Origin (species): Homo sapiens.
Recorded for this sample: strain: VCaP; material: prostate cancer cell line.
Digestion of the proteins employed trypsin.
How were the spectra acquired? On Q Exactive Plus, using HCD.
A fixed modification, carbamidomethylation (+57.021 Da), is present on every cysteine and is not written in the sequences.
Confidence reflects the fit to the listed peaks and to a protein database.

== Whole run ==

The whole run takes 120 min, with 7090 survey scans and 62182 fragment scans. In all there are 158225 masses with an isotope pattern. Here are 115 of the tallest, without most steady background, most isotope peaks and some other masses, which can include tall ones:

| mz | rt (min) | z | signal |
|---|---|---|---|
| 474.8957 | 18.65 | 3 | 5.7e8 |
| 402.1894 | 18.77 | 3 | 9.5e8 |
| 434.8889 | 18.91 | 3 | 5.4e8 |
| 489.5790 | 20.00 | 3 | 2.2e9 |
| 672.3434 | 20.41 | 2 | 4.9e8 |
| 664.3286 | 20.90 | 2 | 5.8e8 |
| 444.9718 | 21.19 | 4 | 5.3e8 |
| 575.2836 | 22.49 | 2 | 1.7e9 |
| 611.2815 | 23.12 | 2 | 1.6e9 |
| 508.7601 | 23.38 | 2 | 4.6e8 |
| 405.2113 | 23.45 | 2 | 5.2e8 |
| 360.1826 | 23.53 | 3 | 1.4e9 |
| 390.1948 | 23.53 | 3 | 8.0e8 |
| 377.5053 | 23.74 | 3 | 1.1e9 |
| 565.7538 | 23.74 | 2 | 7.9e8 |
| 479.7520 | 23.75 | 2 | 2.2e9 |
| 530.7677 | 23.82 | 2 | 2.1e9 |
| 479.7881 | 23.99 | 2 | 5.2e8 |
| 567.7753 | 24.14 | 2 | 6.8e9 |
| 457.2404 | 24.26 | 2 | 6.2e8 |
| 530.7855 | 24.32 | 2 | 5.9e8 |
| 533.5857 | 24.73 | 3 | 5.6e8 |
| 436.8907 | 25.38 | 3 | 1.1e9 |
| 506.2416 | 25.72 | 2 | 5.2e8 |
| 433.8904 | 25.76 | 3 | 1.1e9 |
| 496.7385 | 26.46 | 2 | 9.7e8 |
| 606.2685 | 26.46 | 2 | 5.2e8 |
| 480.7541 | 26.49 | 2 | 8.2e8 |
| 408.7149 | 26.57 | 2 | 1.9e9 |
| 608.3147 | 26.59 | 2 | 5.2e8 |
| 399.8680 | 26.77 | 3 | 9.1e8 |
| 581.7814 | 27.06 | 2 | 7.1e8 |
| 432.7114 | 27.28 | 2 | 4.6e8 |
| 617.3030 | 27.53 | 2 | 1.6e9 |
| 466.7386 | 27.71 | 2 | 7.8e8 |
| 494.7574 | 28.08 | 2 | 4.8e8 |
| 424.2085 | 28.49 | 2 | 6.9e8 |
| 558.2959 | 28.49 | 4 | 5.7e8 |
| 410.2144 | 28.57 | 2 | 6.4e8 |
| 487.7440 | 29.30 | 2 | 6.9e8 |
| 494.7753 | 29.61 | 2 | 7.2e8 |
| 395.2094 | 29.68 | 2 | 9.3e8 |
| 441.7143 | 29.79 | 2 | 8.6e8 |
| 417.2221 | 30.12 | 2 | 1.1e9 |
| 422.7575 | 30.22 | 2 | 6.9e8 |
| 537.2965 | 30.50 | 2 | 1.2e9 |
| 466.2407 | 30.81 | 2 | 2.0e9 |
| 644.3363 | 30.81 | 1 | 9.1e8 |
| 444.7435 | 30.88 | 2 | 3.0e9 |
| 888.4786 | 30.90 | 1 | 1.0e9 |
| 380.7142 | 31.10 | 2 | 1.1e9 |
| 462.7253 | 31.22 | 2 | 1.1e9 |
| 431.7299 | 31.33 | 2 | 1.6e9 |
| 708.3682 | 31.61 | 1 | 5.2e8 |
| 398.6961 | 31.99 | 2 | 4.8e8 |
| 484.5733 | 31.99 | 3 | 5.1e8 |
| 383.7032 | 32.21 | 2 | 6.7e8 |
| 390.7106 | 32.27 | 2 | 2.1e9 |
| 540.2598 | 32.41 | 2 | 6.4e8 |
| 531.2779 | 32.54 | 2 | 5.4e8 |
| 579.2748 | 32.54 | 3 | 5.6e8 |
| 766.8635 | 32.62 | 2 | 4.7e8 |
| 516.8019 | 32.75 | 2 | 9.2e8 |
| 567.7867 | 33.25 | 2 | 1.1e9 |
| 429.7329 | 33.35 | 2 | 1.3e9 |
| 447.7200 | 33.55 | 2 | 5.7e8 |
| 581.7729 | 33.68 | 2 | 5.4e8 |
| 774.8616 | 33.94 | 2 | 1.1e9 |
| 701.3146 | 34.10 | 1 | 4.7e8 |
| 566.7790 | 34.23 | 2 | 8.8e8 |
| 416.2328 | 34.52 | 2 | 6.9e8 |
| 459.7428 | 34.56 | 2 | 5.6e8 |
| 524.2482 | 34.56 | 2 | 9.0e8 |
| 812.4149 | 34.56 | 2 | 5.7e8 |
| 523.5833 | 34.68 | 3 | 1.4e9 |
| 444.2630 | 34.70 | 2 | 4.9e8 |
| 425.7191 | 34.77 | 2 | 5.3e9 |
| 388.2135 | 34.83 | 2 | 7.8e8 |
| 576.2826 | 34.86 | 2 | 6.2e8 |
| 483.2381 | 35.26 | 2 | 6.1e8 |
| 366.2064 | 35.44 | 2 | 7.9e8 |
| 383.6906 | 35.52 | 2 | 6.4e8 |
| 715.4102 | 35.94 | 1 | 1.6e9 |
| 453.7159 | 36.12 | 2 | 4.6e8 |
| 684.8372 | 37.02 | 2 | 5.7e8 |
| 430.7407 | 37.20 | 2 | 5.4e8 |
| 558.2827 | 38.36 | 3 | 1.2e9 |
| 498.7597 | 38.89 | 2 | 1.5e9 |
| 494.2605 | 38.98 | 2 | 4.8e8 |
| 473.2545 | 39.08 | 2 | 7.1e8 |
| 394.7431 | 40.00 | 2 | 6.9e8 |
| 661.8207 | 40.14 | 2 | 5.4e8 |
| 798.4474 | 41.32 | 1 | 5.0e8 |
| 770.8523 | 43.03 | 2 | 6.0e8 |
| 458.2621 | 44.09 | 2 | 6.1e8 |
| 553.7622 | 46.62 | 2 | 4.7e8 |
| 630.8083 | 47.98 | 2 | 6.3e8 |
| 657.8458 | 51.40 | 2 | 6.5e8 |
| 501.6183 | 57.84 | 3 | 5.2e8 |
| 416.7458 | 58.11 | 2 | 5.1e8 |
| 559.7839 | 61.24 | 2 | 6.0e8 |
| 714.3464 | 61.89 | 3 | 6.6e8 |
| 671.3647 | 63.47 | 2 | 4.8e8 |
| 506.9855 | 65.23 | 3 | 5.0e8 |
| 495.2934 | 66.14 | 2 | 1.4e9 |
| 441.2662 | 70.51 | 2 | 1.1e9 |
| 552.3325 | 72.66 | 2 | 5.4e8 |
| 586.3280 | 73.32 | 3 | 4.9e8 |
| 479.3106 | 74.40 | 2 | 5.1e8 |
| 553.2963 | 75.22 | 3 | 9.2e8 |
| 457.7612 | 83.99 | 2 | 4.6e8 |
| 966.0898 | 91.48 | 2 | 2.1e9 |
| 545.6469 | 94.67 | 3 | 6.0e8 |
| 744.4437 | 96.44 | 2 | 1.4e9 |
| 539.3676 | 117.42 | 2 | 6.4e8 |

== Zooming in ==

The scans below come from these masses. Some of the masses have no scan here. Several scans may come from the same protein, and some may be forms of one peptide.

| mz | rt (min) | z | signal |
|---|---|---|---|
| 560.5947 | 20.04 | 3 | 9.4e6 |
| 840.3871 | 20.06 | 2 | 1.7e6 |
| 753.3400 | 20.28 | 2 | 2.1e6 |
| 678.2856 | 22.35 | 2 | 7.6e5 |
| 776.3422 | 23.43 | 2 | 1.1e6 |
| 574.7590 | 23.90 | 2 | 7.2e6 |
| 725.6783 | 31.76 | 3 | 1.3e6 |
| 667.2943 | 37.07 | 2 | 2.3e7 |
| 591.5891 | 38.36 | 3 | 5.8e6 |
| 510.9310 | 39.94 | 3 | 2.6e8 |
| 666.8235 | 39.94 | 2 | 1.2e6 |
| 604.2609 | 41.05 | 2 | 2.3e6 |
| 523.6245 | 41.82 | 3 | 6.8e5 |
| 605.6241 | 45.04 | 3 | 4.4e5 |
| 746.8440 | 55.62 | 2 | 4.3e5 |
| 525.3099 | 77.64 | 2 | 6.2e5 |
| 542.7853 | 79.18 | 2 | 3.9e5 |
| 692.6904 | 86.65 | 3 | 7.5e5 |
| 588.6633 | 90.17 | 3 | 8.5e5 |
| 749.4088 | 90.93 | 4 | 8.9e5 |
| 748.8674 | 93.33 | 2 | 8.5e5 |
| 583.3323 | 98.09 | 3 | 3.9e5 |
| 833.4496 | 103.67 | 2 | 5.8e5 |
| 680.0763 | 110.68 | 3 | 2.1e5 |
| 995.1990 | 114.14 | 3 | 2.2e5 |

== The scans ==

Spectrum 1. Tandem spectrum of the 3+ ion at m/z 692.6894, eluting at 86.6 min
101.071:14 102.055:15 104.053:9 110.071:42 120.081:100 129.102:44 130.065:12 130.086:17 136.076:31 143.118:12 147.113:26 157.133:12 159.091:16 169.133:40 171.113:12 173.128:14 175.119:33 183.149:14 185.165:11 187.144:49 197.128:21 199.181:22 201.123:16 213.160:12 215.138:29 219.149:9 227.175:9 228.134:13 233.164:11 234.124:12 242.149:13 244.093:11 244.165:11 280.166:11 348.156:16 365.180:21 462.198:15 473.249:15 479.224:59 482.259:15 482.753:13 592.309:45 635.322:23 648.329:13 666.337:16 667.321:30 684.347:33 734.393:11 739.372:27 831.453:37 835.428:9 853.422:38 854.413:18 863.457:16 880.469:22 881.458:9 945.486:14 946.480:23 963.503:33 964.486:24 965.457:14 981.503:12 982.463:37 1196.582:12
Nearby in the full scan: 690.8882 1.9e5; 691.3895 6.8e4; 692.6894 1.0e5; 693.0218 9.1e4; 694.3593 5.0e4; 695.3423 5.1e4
Identified fragments:
147.11: y1
365.18: y2
479.22: y3
592.31: y4
739.37: y5
853.42: y6
982.46: y7
1196.58: y9
648.33: y10²⁺
242.15: b2
684.35: b6
880.47: b8
981.50: b9
129.10: y1-H2O
130.09: y1-NH3
348.16: y2-NH3
462.20: y3-NH3
835.43: y14-H2O²⁺
666.34: b6-H2O
667.32: b6-NH3
863.46: b8-NH3
963.50: b9-H2O
964.49: b9-NH3
482.26: b9-H2O²⁺
482.75: b9-NH3²⁺
101.07: a1
169.13: internal PV-CO
173.13: internal VT-CO
187.14: internal TI-CO
197.13: internal PV
201.12: internal VT
215.14: internal TI
228.13: internal LN
244.09: internal EN
102.06: immonium E
110.07: immonium H
120.08: immonium F
159.09: immonium W
Best hit: QLFHGTPVTIENFLNW[Dioxidation]K (prob. 90%)

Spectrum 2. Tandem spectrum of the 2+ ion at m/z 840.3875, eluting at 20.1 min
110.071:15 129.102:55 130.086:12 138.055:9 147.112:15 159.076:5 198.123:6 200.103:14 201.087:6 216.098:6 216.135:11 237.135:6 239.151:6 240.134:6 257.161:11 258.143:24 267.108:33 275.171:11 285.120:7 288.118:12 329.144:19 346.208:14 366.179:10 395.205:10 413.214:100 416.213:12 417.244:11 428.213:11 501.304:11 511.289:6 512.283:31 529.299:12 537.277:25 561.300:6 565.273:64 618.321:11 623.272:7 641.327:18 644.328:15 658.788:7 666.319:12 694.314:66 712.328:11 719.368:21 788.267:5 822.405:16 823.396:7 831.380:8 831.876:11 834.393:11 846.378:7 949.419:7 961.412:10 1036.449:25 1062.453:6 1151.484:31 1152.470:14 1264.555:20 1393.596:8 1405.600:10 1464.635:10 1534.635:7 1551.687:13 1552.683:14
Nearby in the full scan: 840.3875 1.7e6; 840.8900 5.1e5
Identified fragments:
147.11: y1
275.17: y2
346.21: y3
417.24: y4
561.30: y6
618.32: y7
719.37: y8
834.39: y9
949.42: y10
1036.45: y11
1151.48: y12
1264.56: y13
1393.60: y14
1464.64: y15
1551.69: y16
216.14: b2
416.21: b4
529.30: b5
644.33: b6
846.38: b8
961.41: b9
1062.45: b10
1405.60: b15
129.10: y1-H2O
130.09: y1-NH3
257.16: y2-H2O
258.14: y2-NH3
1534.64: y16-NH3
198.12: b2-H2O
511.29: b5-H2O
623.27: b13-H2O²⁺
658.79: b14-H2O²⁺
694.31: b15-H2O²⁺
501.30: a5
831.38: p-H2O²⁺
831.88: p-NH3²⁺
159.08: internal SA
200.10: internal AQ
201.09: internal AE
216.10: internal TGG
288.12: internal SAE
1552.68: y16+i
Best hit: KSAEIDSDDTGGSAAQK (prob. 99%)

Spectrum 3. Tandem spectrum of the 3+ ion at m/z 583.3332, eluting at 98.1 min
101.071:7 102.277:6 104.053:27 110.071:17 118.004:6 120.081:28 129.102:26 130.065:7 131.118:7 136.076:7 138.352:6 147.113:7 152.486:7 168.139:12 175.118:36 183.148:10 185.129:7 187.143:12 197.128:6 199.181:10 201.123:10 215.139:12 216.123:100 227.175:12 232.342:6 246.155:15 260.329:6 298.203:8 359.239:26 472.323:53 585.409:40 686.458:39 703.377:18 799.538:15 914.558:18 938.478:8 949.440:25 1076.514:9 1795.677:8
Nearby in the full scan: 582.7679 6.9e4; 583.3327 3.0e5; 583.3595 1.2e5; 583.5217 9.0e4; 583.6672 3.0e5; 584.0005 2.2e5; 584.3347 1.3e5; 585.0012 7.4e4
Identified fragments:
175.12: y1
246.16: y2
359.24: y3
472.32: y4
585.41: y5
686.46: y6
799.54: y7
914.56: y8
703.38: b7
949.44: b9
185.13: internal LA
187.14: internal LT-CO
197.13: internal LT-H2O
199.18: internal LL-CO
201.12: internal SL
215.14: internal LT
227.18: internal LL
104.05: immonium M
Best hit: KAAMTSLMDLTLLLAR (prob. 99%)

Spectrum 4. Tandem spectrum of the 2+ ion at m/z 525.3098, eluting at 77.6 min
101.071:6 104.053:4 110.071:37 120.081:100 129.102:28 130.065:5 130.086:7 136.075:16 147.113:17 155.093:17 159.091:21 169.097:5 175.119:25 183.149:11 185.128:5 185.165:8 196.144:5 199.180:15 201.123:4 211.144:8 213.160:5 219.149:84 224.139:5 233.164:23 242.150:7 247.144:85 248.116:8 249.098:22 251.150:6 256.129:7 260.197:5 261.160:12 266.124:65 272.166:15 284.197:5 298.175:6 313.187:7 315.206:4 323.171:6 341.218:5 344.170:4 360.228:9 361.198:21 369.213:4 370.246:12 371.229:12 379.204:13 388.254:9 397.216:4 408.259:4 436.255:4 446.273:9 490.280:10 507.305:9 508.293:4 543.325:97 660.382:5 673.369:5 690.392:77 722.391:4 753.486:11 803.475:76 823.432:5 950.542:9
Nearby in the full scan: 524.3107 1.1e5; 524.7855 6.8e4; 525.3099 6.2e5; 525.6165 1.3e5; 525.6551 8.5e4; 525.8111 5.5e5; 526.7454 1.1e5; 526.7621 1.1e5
Identified fragments:
175.12: y1
446.27: y4
543.33: y5
272.17: y5²⁺
690.39: y6
803.48: y7
950.54: y8
247.14: b2
360.23: b3
673.37: b6-H2O
219.15: a2
185.13: internal AL
233.16: internal FI-CO
256.13: internal PSA
261.16: internal FI
369.21: internal PSAL
120.08: immonium F
Best hit: VFIFPSALR (prob. 99%)

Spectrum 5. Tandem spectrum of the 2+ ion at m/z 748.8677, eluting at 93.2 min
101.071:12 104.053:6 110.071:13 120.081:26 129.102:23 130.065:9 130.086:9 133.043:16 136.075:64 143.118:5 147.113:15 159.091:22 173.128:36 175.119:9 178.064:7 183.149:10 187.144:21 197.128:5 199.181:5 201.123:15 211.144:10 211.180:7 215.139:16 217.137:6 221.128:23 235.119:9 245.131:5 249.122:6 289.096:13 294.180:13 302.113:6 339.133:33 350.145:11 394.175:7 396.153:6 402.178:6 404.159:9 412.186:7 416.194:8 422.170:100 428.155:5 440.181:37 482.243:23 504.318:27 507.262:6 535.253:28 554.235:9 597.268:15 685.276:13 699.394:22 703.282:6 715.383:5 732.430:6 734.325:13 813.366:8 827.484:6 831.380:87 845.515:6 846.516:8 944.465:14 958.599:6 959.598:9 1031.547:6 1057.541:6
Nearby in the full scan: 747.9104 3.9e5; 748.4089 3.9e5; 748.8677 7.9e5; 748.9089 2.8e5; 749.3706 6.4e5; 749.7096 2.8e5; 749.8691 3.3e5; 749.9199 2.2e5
Identified fragments:
147.11: y1
482.24: y4
597.27: y5
734.33: y6
831.38: y7
416.19: y7²⁺
944.47: y8
1057.54: y9
339.13: b2
440.18: b3
129.10: y1-H2O
130.09: y1-NH3
813.37: y7-H2O
422.17: b3-H2O
535.25: b4-H2O
412.19: a3
183.15: internal IP-CO
187.14: internal TL-CO
197.13: internal TL-H2O
211.14: internal IP
215.14: internal TL
235.12: internal PH
350.15: internal PHD
554.24: internal PHDFG
685.28: internal PHDFGM
104.05: immonium M
110.07: immonium H
120.08: immonium F
136.08: immonium Y
Best hit: [Formyl]-FYTLIPHDFGMK (prob. 85%)

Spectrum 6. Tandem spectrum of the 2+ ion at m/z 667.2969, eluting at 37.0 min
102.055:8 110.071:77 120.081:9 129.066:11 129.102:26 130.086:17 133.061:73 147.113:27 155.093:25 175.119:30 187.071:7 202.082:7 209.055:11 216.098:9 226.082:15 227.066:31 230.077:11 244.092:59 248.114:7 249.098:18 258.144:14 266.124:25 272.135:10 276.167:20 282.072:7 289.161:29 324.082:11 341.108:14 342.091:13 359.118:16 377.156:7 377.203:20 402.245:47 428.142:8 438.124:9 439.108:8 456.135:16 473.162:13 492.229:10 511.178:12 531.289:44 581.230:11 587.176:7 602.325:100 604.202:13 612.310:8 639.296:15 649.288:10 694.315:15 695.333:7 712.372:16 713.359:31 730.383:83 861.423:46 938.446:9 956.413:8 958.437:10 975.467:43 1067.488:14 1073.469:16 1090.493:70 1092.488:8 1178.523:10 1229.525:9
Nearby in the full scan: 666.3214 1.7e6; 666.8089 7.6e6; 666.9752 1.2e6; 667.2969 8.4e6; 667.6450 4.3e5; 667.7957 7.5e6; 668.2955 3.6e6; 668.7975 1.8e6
Identified fragments:
175.12: y1
289.16: y2
402.25: y3
531.29: y4
602.33: y5
730.38: y6
861.42: y7
975.47: y8
1090.49: y9
244.09: b2
359.12: b3
473.16: b4
604.20: b5
272.14: y2-NH3
712.37: y6-H2O
713.36: y6-NH3
958.44: y8-NH3
1073.47: y9-NH3
226.08: b2-H2O
227.07: b2-NH3
341.11: b3-H2O
342.09: b3-NH3
456.14: b4-NH3
587.18: b5-NH3
216.10: a2
202.08: internal DN-CO
230.08: internal DN
102.06: immonium E
Best hit: DQDNMQAELNR (prob. 99%)

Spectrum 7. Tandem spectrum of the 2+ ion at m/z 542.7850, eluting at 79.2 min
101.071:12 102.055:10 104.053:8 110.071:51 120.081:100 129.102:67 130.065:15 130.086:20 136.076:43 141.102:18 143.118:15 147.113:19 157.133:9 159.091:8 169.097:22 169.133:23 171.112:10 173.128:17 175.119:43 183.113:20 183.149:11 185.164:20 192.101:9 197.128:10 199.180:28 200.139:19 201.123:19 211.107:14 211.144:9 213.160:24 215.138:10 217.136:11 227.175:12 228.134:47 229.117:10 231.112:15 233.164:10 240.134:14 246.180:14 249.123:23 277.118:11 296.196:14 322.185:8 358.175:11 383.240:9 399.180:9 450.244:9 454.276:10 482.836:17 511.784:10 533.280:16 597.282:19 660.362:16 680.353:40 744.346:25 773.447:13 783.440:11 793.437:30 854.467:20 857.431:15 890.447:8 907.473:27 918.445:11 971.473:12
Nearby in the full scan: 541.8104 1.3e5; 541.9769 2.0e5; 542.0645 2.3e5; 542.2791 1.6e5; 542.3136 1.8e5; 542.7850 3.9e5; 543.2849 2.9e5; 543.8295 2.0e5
Identified fragments:
175.12: y1
322.19: y2
450.24: y3
597.28: y4
744.35: y5
857.43: y6
971.47: y7
228.13: b2
533.28: y4-CH4SO
680.35: y5-CH4SO
793.44: y6-CH4SO
907.47: y7-CH4SO
211.11: b2-NH3
200.14: a2
101.07: immonium Q
104.05: immonium M
120.08: immonium F
Best hit: INLFM[Oxidation]QFR (prob. 99%)

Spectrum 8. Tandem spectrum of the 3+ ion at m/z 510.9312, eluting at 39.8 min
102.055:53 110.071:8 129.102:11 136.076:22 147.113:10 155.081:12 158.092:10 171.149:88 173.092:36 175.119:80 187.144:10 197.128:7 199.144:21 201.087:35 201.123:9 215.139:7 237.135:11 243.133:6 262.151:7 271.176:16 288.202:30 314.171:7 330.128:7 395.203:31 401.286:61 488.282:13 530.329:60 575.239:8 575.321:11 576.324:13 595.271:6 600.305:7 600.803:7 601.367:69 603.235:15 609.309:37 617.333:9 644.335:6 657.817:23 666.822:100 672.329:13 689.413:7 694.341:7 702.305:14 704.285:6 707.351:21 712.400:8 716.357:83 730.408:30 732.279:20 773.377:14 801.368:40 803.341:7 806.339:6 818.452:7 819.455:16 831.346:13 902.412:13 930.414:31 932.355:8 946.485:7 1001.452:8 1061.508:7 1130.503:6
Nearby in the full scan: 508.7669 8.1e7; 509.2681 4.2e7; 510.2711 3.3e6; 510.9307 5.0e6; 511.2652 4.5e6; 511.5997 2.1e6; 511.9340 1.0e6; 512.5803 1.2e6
Identified fragments:
175.12: y1
288.20: y2
401.29: y3
530.33: y4
601.37: y5
730.41: y6
946.49: y8
1061.51: y9
609.31: y10²⁺
666.82: y11²⁺
716.36: y12²⁺
199.14: b2
314.17: b3
672.33: b6
801.37: b7
930.41: b8
1001.45: b9
1130.50: b10
158.09: y1-NH3
271.18: y2-NH3
712.40: y6-H2O
600.31: y10-H2O²⁺
657.82: y11-H2O²⁺
707.35: y12-H2O²⁺
171.15: a2
644.34: a6
773.38: a7
173.09: internal EA-CO
201.09: internal EA
215.14: internal EI-CO
243.13: internal EI
330.13: internal EEA
102.06: immonium E
600.80: y10-H2O²⁺+i
Best hit: VVDRDSEEAEIIR (prob. 99%)

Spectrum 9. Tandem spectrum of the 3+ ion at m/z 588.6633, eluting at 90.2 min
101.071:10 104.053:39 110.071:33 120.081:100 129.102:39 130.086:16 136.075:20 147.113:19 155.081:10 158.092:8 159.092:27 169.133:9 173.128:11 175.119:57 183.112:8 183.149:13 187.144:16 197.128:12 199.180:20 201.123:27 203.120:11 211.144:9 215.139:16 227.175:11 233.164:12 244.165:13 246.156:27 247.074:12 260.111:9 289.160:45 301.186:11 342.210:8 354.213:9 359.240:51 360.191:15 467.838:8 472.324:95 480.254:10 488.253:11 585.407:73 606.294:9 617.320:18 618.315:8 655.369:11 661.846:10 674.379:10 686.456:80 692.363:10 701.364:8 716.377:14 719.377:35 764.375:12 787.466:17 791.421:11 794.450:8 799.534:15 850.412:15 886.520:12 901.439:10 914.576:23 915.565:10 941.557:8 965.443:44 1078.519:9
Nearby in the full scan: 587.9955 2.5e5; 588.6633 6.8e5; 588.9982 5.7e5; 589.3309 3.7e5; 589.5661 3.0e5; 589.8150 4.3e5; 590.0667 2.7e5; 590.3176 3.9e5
Relative to scan 3, this peptide measures about 15.99 Da heavier. Recurring here: that scan's y1, y2, y3, y4, y5, y6, y7 and y8. Moved by the same mass: scan 3's b7 to 719.38, b9 to 965.44.
Identified fragments:
175.12: y1
246.16: y2
359.24: y3
472.32: y4
585.41: y5
686.46: y6
799.53: y7
914.58: y8
606.29: b6
719.38: b7
360.19: b7²⁺
850.41: b8
965.44: b9
1078.52: b10
158.09: y1-NH3
342.21: y3-NH3
183.11: b2-NH3
354.21: b4-CH4SO
701.36: b7-H2O
901.44: b9-CH4SO
173.13: internal SL-CO
187.14: internal LT-CO
197.13: internal LT-H2O
199.18: internal LL-CO
201.12: internal SL
215.14: internal LT
227.18: internal LL
247.07: internal MD
104.05: immonium M
Best hit: KAAM[Oxidation]TSLMDLTLLLAR (prob. 99%)

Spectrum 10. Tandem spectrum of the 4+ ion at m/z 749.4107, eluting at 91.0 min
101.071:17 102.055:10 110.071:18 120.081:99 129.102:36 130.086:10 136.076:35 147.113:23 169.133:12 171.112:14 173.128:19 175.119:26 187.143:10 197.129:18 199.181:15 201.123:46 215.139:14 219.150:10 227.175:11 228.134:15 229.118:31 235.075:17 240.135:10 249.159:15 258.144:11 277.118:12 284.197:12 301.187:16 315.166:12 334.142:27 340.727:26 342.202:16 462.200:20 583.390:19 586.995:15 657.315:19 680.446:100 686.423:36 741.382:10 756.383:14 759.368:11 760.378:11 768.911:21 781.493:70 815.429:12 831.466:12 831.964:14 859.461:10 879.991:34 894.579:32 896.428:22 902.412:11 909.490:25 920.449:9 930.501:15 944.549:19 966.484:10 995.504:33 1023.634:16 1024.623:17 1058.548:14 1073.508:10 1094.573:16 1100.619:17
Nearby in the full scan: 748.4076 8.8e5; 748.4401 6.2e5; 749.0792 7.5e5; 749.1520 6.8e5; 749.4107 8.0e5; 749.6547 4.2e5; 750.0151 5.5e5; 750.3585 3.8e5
Identified fragments:
175.12: y1
909.49: y9
768.91: y15²⁺
229.12: b2
342.20: b3
201.12: a2
284.20: internal VLA
110.07: immonium H
120.08: immonium F
Best hit: DILLNPVLALSFCPDLSSKPGHLGTATR isolated at M+2 (prob. 35%)

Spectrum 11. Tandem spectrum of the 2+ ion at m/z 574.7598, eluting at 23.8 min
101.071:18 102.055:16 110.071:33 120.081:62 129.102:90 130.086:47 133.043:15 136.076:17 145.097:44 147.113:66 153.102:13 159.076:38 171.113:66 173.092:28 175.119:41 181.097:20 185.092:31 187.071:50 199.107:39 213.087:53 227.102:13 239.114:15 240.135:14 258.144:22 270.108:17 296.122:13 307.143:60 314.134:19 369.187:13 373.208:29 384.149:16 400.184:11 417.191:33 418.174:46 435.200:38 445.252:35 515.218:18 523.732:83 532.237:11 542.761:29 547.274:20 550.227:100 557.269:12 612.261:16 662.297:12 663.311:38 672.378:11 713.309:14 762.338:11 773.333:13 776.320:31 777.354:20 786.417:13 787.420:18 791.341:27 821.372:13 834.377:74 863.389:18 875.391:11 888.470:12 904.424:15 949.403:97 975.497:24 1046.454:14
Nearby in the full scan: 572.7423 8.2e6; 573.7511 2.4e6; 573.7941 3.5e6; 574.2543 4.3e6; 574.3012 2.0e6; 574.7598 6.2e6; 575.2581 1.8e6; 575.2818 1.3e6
Identified fragments:
147.11: y1
373.21: y3
547.27: y5
662.30: y6
791.34: y7
904.42: y8
129.10: y1-H2O
130.09: y1-NH3
258.14: y2-H2O
773.33: y7-H2O
181.10: b2-CH4SO
542.76: p-CH4SO²⁺
102.06: immonium E
Best hit: M[Oxidation]PIEDSSPEK (prob. 90%)
Looks chimeric with: TPDGNLDQCK, charge 2, m/z 574.26; its peaks: b2 199.11, y2 307.14, b3 314.13, y3 435.20, y4 550.23, y5 663.31, b7 713.31, y6 777.35, y7 834.38, y8 949.40, y9 1046.45

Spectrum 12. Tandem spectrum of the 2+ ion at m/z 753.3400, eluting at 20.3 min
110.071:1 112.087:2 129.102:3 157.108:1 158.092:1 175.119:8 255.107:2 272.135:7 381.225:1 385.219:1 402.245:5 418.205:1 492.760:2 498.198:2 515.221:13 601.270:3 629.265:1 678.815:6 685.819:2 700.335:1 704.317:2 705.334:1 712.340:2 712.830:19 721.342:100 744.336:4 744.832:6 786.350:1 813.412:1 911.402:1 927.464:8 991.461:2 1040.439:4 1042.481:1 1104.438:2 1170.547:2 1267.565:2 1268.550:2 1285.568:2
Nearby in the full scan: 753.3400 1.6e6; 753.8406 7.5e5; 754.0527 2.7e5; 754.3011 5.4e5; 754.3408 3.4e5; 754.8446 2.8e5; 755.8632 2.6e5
Identified fragments:
175.12: y1
402.25: y3
991.46: y8
272.14: b2
515.22: b4
629.27: b5
1104.44: b9
157.11: y1-H2O
158.09: y1-NH3
385.22: y3-NH3
927.46: y8-CH4SO
1170.55: y10-CH4SO
1285.57: y11-CH4SO
255.11: b2-NH3
498.20: b4-NH3
911.40: b8-CH4SO
1040.44: b9-CH4SO
1267.57: b11-CH4SO
601.27: a5
721.34: p-CH4SO²⁺
744.34: p-H2O²⁺
744.83: p-NH3²⁺
112.09: immonium R-NH3
Best hit: RDQDNM[Oxidation]QAELNR (prob. 90%)

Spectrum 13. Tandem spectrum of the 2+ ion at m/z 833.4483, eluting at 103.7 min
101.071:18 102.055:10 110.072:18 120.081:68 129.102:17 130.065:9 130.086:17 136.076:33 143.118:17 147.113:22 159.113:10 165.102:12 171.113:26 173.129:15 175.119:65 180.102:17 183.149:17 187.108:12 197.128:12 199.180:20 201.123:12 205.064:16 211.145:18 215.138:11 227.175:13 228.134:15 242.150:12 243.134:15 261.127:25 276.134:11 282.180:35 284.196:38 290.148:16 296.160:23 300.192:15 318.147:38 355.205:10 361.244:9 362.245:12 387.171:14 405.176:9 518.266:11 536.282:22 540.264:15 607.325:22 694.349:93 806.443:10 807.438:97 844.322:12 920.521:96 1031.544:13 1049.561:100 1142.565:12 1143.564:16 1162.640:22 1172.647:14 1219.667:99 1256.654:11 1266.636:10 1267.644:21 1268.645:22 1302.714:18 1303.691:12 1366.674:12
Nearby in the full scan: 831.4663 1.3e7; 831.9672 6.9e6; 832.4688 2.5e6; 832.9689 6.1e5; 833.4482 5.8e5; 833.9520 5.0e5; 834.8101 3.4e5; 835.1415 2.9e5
Identified fragments:
175.12: y1
290.15: y2
536.28: y4
607.33: y5
694.35: y6
807.44: y7
920.52: y8
1049.56: y9
1162.64: y10
1219.67: y11
187.11: b2
300.19: b3
518.27: y4-H2O
1031.54: y9-H2O
282.18: b3-H2O
159.11: a2
143.12: internal GL-CO
171.11: internal GL
173.13: internal SL-CO
199.18: internal IL-CO
201.12: internal SL
205.06: internal M[Oxidation]G
215.14: internal LE-CO
227.18: internal IL
243.13: internal LE
261.13: internal LM[Oxidation]
318.15: internal LM[Oxidation]G
102.06: immonium E
120.08: immonium F
Best hit: VSLM[Oxidation]GLEILSAFVDR (prob. 99%)

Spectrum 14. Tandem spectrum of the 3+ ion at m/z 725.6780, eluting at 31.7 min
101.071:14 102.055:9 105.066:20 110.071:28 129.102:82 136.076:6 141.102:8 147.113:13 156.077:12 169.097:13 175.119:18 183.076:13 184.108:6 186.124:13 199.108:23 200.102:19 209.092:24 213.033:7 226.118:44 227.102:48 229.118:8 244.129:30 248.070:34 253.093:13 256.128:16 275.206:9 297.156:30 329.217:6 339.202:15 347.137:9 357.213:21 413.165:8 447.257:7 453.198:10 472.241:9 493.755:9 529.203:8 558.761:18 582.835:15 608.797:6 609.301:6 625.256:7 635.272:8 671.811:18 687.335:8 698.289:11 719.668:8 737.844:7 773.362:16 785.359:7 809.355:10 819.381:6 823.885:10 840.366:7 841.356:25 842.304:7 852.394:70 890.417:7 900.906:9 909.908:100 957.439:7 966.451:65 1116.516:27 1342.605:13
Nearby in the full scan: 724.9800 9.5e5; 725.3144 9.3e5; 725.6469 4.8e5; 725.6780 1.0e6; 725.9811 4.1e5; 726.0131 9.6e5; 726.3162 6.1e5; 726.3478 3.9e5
Identified fragments:
175.12: y1
493.76: y8²⁺
608.80: y10²⁺
773.36: y13²⁺
823.89: y14²⁺
852.39: y15²⁺
909.91: y16²⁺
966.45: y17²⁺
687.34: y18³⁺
244.13: b2
357.21: b3
472.24: b4
737.84: b13²⁺
900.91: y16-H2O²⁺
957.44: y17-H2O²⁺
226.12: b2-H2O
227.10: b2-NH3
339.20: b3-H2O
256.13: b5-H2O²⁺
329.22: a3
719.67: p-H2O³⁺
199.11: internal TP
200.10: internal QA
229.12: internal ID
101.07: immonium Q
102.06: immonium E
609.30: y10²⁺+i
Best hit: DKIDGTAEETEEREQATPR (prob. 99%)
Looks chimeric with: SCVEEPEPEPEAAEGDGDKK, charge 3, m/z 724.98; its peaks: y1 147.11, b2 248.07, y2 275.21, b3 347.14, y4 447.26, y8 819.38, y9 890.42, y11 1116.52, y13 1342.61

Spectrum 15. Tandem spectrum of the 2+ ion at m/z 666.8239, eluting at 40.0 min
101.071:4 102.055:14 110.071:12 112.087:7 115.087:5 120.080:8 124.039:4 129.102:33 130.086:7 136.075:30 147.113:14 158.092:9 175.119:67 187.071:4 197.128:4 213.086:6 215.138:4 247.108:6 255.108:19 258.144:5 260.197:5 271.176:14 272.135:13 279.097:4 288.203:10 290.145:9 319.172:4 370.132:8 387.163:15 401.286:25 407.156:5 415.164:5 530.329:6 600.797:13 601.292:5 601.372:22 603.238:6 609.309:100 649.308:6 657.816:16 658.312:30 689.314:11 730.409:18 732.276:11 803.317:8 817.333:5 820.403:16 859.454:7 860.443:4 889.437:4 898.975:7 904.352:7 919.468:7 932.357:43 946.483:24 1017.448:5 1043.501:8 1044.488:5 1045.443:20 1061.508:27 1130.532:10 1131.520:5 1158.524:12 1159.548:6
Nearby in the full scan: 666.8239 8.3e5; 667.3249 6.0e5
Relative to scan 8, the neutral mass is about 198.14 Da lighter. The two peak together, so the shorter may have broken off the longer in the ion source. Shared peaks include scan 8's y2, y3, y4, y5, y6, y8, y9 and y10²⁺. Moved by the same mass: scan 8's b7 to 603.24 (b5 here), b8 to 732.28 (b6 here), b9 to 803.32 (b7 here), b10 to 932.36 (b8 here).
Identified fragments:
175.12: y1
288.20: y2
401.29: y3
530.33: y4
601.37: y5
730.41: y6
859.45: y7
946.48: y8
1061.51: y9
609.31: y10²⁺
272.14: b2
387.16: b3
603.24: b5
732.28: b6
803.32: b7
932.36: b8
1045.44: b9
1158.52: b10
158.09: y1-NH3
271.18: y2-NH3
1043.50: y9-H2O
1044.49: y9-NH3
600.80: y10-NH3²⁺
255.11: b2-NH3
370.13: b3-NH3
1017.45: a9
1130.53: a10
657.82: p-H2O²⁺
658.31: p-NH3²⁺
102.06: immonium E
112.09: immonium R-NH3
Best hit: DRDSEEAEIIR (prob. 99%)

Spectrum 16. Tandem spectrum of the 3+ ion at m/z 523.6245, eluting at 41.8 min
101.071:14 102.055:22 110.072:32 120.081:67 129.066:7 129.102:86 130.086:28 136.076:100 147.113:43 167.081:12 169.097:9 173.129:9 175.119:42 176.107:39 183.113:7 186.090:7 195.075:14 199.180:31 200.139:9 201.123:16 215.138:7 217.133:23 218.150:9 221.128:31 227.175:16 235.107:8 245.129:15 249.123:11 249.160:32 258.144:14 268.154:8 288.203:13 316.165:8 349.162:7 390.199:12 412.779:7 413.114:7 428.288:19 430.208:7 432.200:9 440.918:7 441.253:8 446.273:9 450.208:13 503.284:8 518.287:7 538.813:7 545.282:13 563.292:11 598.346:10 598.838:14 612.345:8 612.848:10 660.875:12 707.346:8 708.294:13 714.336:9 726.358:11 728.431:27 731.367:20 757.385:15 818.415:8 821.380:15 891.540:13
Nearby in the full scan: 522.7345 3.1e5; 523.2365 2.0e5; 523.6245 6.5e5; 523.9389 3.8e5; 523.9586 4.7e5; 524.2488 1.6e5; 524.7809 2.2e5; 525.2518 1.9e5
Identified fragments:
147.11: y1
218.15: y2
428.29: y4
891.54: y8
446.27: y8²⁺
538.81: y10²⁺
612.35: y11²⁺
660.88: y12²⁺
440.92: y12³⁺
249.12: b2
129.10: y1-H2O
130.09: y1-NH3
200.14: y2-H2O
201.12: y2-NH3
221.13: a2
316.17: internal PFA
430.21: internal PFAN
450.21: internal NPTH
110.07: immonium H
120.08: immonium F
441.25: y12³⁺+i
612.85: y11²⁺+i
Best hit: FTPFANPTHKPLAK (prob. 99%)

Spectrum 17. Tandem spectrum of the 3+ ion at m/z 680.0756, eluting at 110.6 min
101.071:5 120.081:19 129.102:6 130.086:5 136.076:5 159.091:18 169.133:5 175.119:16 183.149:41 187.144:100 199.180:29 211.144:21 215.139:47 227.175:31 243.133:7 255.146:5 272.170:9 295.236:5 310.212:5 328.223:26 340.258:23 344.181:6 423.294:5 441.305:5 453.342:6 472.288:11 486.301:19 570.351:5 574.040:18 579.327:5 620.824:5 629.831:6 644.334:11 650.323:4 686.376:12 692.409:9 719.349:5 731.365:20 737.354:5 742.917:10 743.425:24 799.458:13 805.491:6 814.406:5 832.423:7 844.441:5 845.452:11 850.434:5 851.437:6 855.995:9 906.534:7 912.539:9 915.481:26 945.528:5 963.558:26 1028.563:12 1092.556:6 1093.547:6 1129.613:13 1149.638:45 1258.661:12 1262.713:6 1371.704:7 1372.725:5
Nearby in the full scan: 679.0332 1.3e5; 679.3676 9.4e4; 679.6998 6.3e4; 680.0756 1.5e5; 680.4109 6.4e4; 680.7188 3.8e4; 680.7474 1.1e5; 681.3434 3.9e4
Identified fragments:
175.12: y1
486.30: y4
915.48: y8
1028.56: y9
1129.61: y10
1258.66: y11
629.83: y11²⁺
686.38: y12²⁺
742.92: y13²⁺
799.46: y14²⁺
856.00: y15²⁺
912.54: y16²⁺
215.14: b2
328.22: b3
441.31: b4
620.82: y11-H2O²⁺
310.21: b3-H2O
423.29: b4-H2O
187.14: a2
199.18: internal IL-CO
227.18: internal IL
243.13: internal LE
340.26: internal ILL
344.18: internal LET
453.34: internal ILLL
Best hit: TILLLLLETLGDKEPTIR (prob. 99%)
Looks chimeric with: DGHNLISLLEVLSGDSLPR, charge 3, m/z 679.03; its peaks: y2 272.17, y4 472.29, y6 644.33, b6 650.32, y7 731.37, b7 737.35, b8 850.43

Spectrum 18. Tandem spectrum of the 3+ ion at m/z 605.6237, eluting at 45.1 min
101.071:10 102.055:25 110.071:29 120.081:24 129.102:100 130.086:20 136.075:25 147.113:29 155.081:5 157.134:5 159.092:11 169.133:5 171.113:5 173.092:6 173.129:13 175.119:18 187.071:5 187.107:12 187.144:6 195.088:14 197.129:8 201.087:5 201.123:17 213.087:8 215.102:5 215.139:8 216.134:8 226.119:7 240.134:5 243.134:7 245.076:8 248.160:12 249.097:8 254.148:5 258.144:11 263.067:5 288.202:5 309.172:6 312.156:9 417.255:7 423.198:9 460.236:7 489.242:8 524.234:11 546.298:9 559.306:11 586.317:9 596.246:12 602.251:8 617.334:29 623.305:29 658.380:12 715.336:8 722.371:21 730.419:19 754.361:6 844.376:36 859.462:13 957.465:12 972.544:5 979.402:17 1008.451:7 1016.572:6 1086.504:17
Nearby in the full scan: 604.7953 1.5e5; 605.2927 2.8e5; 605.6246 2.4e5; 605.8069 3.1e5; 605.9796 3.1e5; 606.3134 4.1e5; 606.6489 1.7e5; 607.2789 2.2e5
Identified fragments:
147.11: y1
248.16: y2
524.23: y4
623.31: y5
312.16: y5²⁺
722.37: y6
216.13: b2
979.40: b8
129.10: y1-H2O
130.09: y1-NH3
460.24: y4-CH4SO
559.31: y5-CH4SO
658.38: y6-CH4SO
102.06: immonium E
120.08: immonium F
Best hit: SKFEENEDIVVM[Oxidation]ETK isolated at M+1 (prob. 99%)

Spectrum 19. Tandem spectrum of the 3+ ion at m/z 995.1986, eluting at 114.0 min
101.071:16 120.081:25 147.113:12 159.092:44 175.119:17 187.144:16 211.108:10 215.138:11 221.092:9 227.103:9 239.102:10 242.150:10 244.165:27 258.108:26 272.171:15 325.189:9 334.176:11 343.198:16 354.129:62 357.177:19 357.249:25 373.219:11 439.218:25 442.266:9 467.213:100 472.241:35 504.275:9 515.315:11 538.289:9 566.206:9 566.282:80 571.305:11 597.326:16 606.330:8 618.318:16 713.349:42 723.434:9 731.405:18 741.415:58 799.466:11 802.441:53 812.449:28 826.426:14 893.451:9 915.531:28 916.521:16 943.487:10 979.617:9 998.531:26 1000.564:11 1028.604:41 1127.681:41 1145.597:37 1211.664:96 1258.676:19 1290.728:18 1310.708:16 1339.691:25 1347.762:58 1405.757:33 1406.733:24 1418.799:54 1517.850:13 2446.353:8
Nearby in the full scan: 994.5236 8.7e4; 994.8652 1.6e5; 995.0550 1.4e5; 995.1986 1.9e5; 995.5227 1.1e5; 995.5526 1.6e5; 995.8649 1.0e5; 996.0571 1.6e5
Identified fragments:
175.12: y1
272.17: y2
373.22: y3
799.47: y7
1211.66: y11
606.33: y11²⁺
1310.71: y12
442.27: b4
723.43: b7
1339.69: b13
597.33: y11-H2O²⁺
120.08: immonium F
159.09: immonium W
Best hit: KALEPALSDISVDWFVPDTVEALLTPR isolated at M+1 (prob. 90%)

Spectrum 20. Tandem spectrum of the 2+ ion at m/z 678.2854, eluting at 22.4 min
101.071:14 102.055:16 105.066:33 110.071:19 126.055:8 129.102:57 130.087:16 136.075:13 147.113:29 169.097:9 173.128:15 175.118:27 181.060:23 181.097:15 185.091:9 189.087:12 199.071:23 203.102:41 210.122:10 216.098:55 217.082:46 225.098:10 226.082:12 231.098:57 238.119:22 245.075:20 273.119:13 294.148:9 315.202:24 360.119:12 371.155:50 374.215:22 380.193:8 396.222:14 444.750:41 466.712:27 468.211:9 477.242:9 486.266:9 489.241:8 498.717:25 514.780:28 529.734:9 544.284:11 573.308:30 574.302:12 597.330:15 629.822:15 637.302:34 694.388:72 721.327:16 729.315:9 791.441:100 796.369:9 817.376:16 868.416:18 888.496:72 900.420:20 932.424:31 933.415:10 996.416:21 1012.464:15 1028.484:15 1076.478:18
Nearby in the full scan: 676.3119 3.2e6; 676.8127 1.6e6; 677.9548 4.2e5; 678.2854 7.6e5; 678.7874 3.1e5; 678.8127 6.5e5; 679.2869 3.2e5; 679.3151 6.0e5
Identified fragments:
147.11: y1
637.30: y5
996.42: y8
498.72: y8²⁺
216.10: b2
273.12: b3
129.10: y1-H2O
130.09: y1-NH3
932.42: y8-CH4SO
466.71: y8-CH4SO²⁺
1076.48: y10-CH4SO
199.07: b2-NH3
101.07: immonium Q
Best hit: SQGSPM[Oxidation]DPMVM[Dioxidation]K (prob. 20%); SQGSPM[Oxidation]DPM[Dioxidation]VMK (prob. 15%)

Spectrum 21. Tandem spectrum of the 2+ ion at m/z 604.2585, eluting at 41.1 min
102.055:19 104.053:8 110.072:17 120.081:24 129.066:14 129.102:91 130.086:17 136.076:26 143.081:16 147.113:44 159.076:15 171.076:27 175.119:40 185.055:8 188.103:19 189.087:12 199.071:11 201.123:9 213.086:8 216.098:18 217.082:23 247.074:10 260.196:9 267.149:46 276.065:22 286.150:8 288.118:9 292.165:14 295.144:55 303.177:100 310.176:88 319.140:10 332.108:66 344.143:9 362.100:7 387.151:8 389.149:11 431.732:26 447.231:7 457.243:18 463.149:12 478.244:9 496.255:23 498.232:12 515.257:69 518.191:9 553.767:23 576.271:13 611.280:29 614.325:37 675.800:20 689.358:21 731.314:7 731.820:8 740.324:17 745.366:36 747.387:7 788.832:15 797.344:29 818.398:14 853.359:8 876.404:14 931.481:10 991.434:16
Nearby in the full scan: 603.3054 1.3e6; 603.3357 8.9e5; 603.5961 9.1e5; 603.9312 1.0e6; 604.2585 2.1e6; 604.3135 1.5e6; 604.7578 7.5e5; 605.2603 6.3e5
Identified fragments:
175.12: y1
303.18: y2
515.26: y4
614.33: y5
745.37: y6
876.40: y7
991.43: y8
217.08: b2
332.11: b3
463.15: b4
286.15: y2-NH3
498.23: y4-NH3
199.07: b2-H2O
189.09: a2
362.10: internal DDM
104.05: immonium M
Best hit: TDDMMVPDQR (prob. 99%)

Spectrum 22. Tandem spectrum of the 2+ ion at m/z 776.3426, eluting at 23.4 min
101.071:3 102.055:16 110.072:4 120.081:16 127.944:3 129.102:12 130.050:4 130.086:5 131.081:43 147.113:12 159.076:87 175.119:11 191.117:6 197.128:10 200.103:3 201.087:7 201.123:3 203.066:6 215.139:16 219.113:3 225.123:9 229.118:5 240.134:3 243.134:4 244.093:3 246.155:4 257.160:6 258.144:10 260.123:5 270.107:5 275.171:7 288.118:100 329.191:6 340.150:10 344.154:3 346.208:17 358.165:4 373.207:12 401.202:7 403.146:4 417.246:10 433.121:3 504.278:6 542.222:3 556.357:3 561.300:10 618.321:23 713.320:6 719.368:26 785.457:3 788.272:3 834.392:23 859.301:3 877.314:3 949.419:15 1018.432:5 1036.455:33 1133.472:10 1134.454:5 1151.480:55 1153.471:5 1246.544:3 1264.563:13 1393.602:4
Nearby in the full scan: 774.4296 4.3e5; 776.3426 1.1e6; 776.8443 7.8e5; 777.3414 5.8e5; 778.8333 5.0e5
Compared with scan 2, this peptide measures about 128.09 Da lighter. Recurring here: that scan's y7, y8, y9, y10, y11, y12, y13 and y14. Moved by the same mass: scan 2's b4 to 288.12 (b3 here), b5 to 401.20 (b4 here).
Identified fragments:
147.11: y1
275.17: y2
346.21: y3
417.25: y4
504.28: y5
561.30: y6
618.32: y7
719.37: y8
834.39: y9
949.42: y10
1036.46: y11
1151.48: y12
1264.56: y13
1393.60: y14
159.08: b2
288.12: b3
401.20: b4
129.10: y1-H2O
130.09: y1-NH3
257.16: y2-H2O
258.14: y2-NH3
1133.47: y12-H2O
1134.45: y12-NH3
1246.54: y13-H2O
270.11: b3-H2O
131.08: a2
260.12: a3
373.21: a4
200.10: internal AQ
201.09: internal AE
201.12: internal ID-CO
203.07: internal DS
215.14: internal EI-CO
225.12: internal EI-H2O
229.12: internal ID
243.13: internal EI
433.12: internal DSDD
101.07: immonium Q
102.06: immonium E
Best hit: SAEIDSDDTGGSAAQK (prob. 99%)

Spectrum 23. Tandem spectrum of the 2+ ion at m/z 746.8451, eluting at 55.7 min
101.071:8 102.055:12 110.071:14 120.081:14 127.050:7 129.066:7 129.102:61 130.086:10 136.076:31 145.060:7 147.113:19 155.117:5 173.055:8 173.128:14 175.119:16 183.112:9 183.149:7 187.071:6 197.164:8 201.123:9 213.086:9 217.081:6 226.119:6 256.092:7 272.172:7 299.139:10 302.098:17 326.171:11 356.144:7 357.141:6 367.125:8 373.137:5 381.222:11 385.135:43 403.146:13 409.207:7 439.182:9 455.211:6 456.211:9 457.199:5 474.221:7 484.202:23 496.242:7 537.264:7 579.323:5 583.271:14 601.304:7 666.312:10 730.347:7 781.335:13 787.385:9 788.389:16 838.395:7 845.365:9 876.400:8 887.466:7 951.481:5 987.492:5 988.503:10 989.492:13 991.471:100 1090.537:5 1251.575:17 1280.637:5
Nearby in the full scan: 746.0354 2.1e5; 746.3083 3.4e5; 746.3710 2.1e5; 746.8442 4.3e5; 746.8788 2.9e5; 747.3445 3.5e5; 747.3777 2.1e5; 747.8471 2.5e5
Identified fragments:
147.11: y1
409.21: y3
537.26: y4
666.31: y5
781.34: y6
991.47: y8
496.24: y8²⁺
1090.54: y9
173.06: b2
302.10: b3
403.15: b4
129.10: y1-H2O
130.09: y1-NH3
876.40: y7-H2O
385.14: b4-H2O
484.20: b5-H2O
145.06: a2
326.17: internal PID
373.14: internal DEQ
455.21: internal PIDE
583.27: internal PIDEQ
101.07: immonium Q
102.06: immonium E
120.08: immonium F
Best hit: N[Deamidated]GETVPIDEQFDK (prob. 99%)

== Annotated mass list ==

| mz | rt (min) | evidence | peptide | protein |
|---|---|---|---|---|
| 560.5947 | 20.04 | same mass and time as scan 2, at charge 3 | KSAEIDSDDTGGSAAQK | KIF5B |
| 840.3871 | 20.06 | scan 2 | KSAEIDSDDTGGSAAQK | KIF5B |
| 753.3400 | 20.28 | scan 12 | RDQDNM[Oxidation]QAELNR | KIF5B |
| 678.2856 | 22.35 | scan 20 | SQGSPM[Oxidation]DPMVM[Dioxidation]K (only a guess) | ARID1B, if the peptide is right |
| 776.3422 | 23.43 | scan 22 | SAEIDSDDTGGSAAQK | KIF5B |
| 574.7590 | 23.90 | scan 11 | M[Oxidation]PIEDSSPEK | NCOR1 |
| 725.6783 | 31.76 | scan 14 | DKIDGTAEETEEREQATPR | NCOR1 |
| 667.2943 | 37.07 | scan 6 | DQDNMQAELNR | KIF5B |
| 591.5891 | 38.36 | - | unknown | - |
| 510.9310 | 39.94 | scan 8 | VVDRDSEEAEIIR | PARP1 |
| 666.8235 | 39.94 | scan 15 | DRDSEEAEIIR | PARP1 |
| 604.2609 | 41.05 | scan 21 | TDDMMVPDQR | ARID1B |
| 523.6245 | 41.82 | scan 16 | FTPFANPTHKPLAK | SMARCAL1 |
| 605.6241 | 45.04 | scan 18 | SKFEENEDIVVM[Oxidation]ETK isolated at M+1 | ITPR3 |
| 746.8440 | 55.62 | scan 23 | N[Deamidated]GETVPIDEQFDK | KIF5B |
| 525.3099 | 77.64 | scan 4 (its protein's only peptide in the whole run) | VFIFPSALR | ZNF791 (rests on one peptide) |
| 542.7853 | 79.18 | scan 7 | INLFM[Oxidation]QFR | ITPR3 |
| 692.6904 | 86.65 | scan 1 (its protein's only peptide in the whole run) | QLFHGTPVTIENFLNW[Dioxidation]K | RWDD1 (rests on one peptide) |
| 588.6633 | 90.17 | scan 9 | KAAM[Oxidation]TSLMDLTLLLAR | TBCD |
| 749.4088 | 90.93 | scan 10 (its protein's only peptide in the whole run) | DILLNPVLALSFCPDLSSKPGHLGTATR isolated at M+2 (only a guess) | VWA5B2, if the peptide is right (rests on one peptide) |
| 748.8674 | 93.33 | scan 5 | [Formyl]-FYTLIPHDFGMK | PARP1 |
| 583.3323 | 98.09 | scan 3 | KAAMTSLMDLTLLLAR | TBCD |
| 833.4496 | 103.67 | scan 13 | VSLM[Oxidation]GLEILSAFVDR | CLASP2 |
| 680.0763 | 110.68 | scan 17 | TILLLLLETLGDKEPTIR | CLASP2 (or a close relative) |
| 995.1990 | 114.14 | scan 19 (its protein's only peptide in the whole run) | KALEPALSDISVDWFVPDTVEALLTPR isolated at M+1 | VWA5B2 (rests on one peptide) |

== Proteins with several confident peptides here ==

- Scans 2, 6, 12, 22 and 23: 5 peptides of Kinesin-1 heavy chain (KIF5B, P33176). These scans cover residues 370-382, 465-476 and 813-829 of its 963 residues.
- Scans 5, 8 and 15: 3 peptides of Poly [ADP-ribose] polymerase 1 (PARP1, P09874). These scans cover residues 736-747 and 803-815 of its 1014 residues.
- Scans 7 and 18: 2 peptides of Inositol 1,4,5-trisphosphate-gated calcium channel ITPR3 (ITPR3, Q14573). These scans cover residues 221-228 and 954-968 of its 2671 residues.
- Scans 11 and 14: 2 peptides of Nuclear receptor corepressor 1 (NCOR1, O75376). These scans cover residues 552-570 and 1190-1199 of its 2440 residues.
- Scans 13 and 17: 2 peptides of Isoform 3 of CLIP-associating protein 2 (CLASP2, O75122-3). These scans cover residues 66-80 and 1323-1340 of its 1515 residues. 1 of the peptides could also come from a close relative.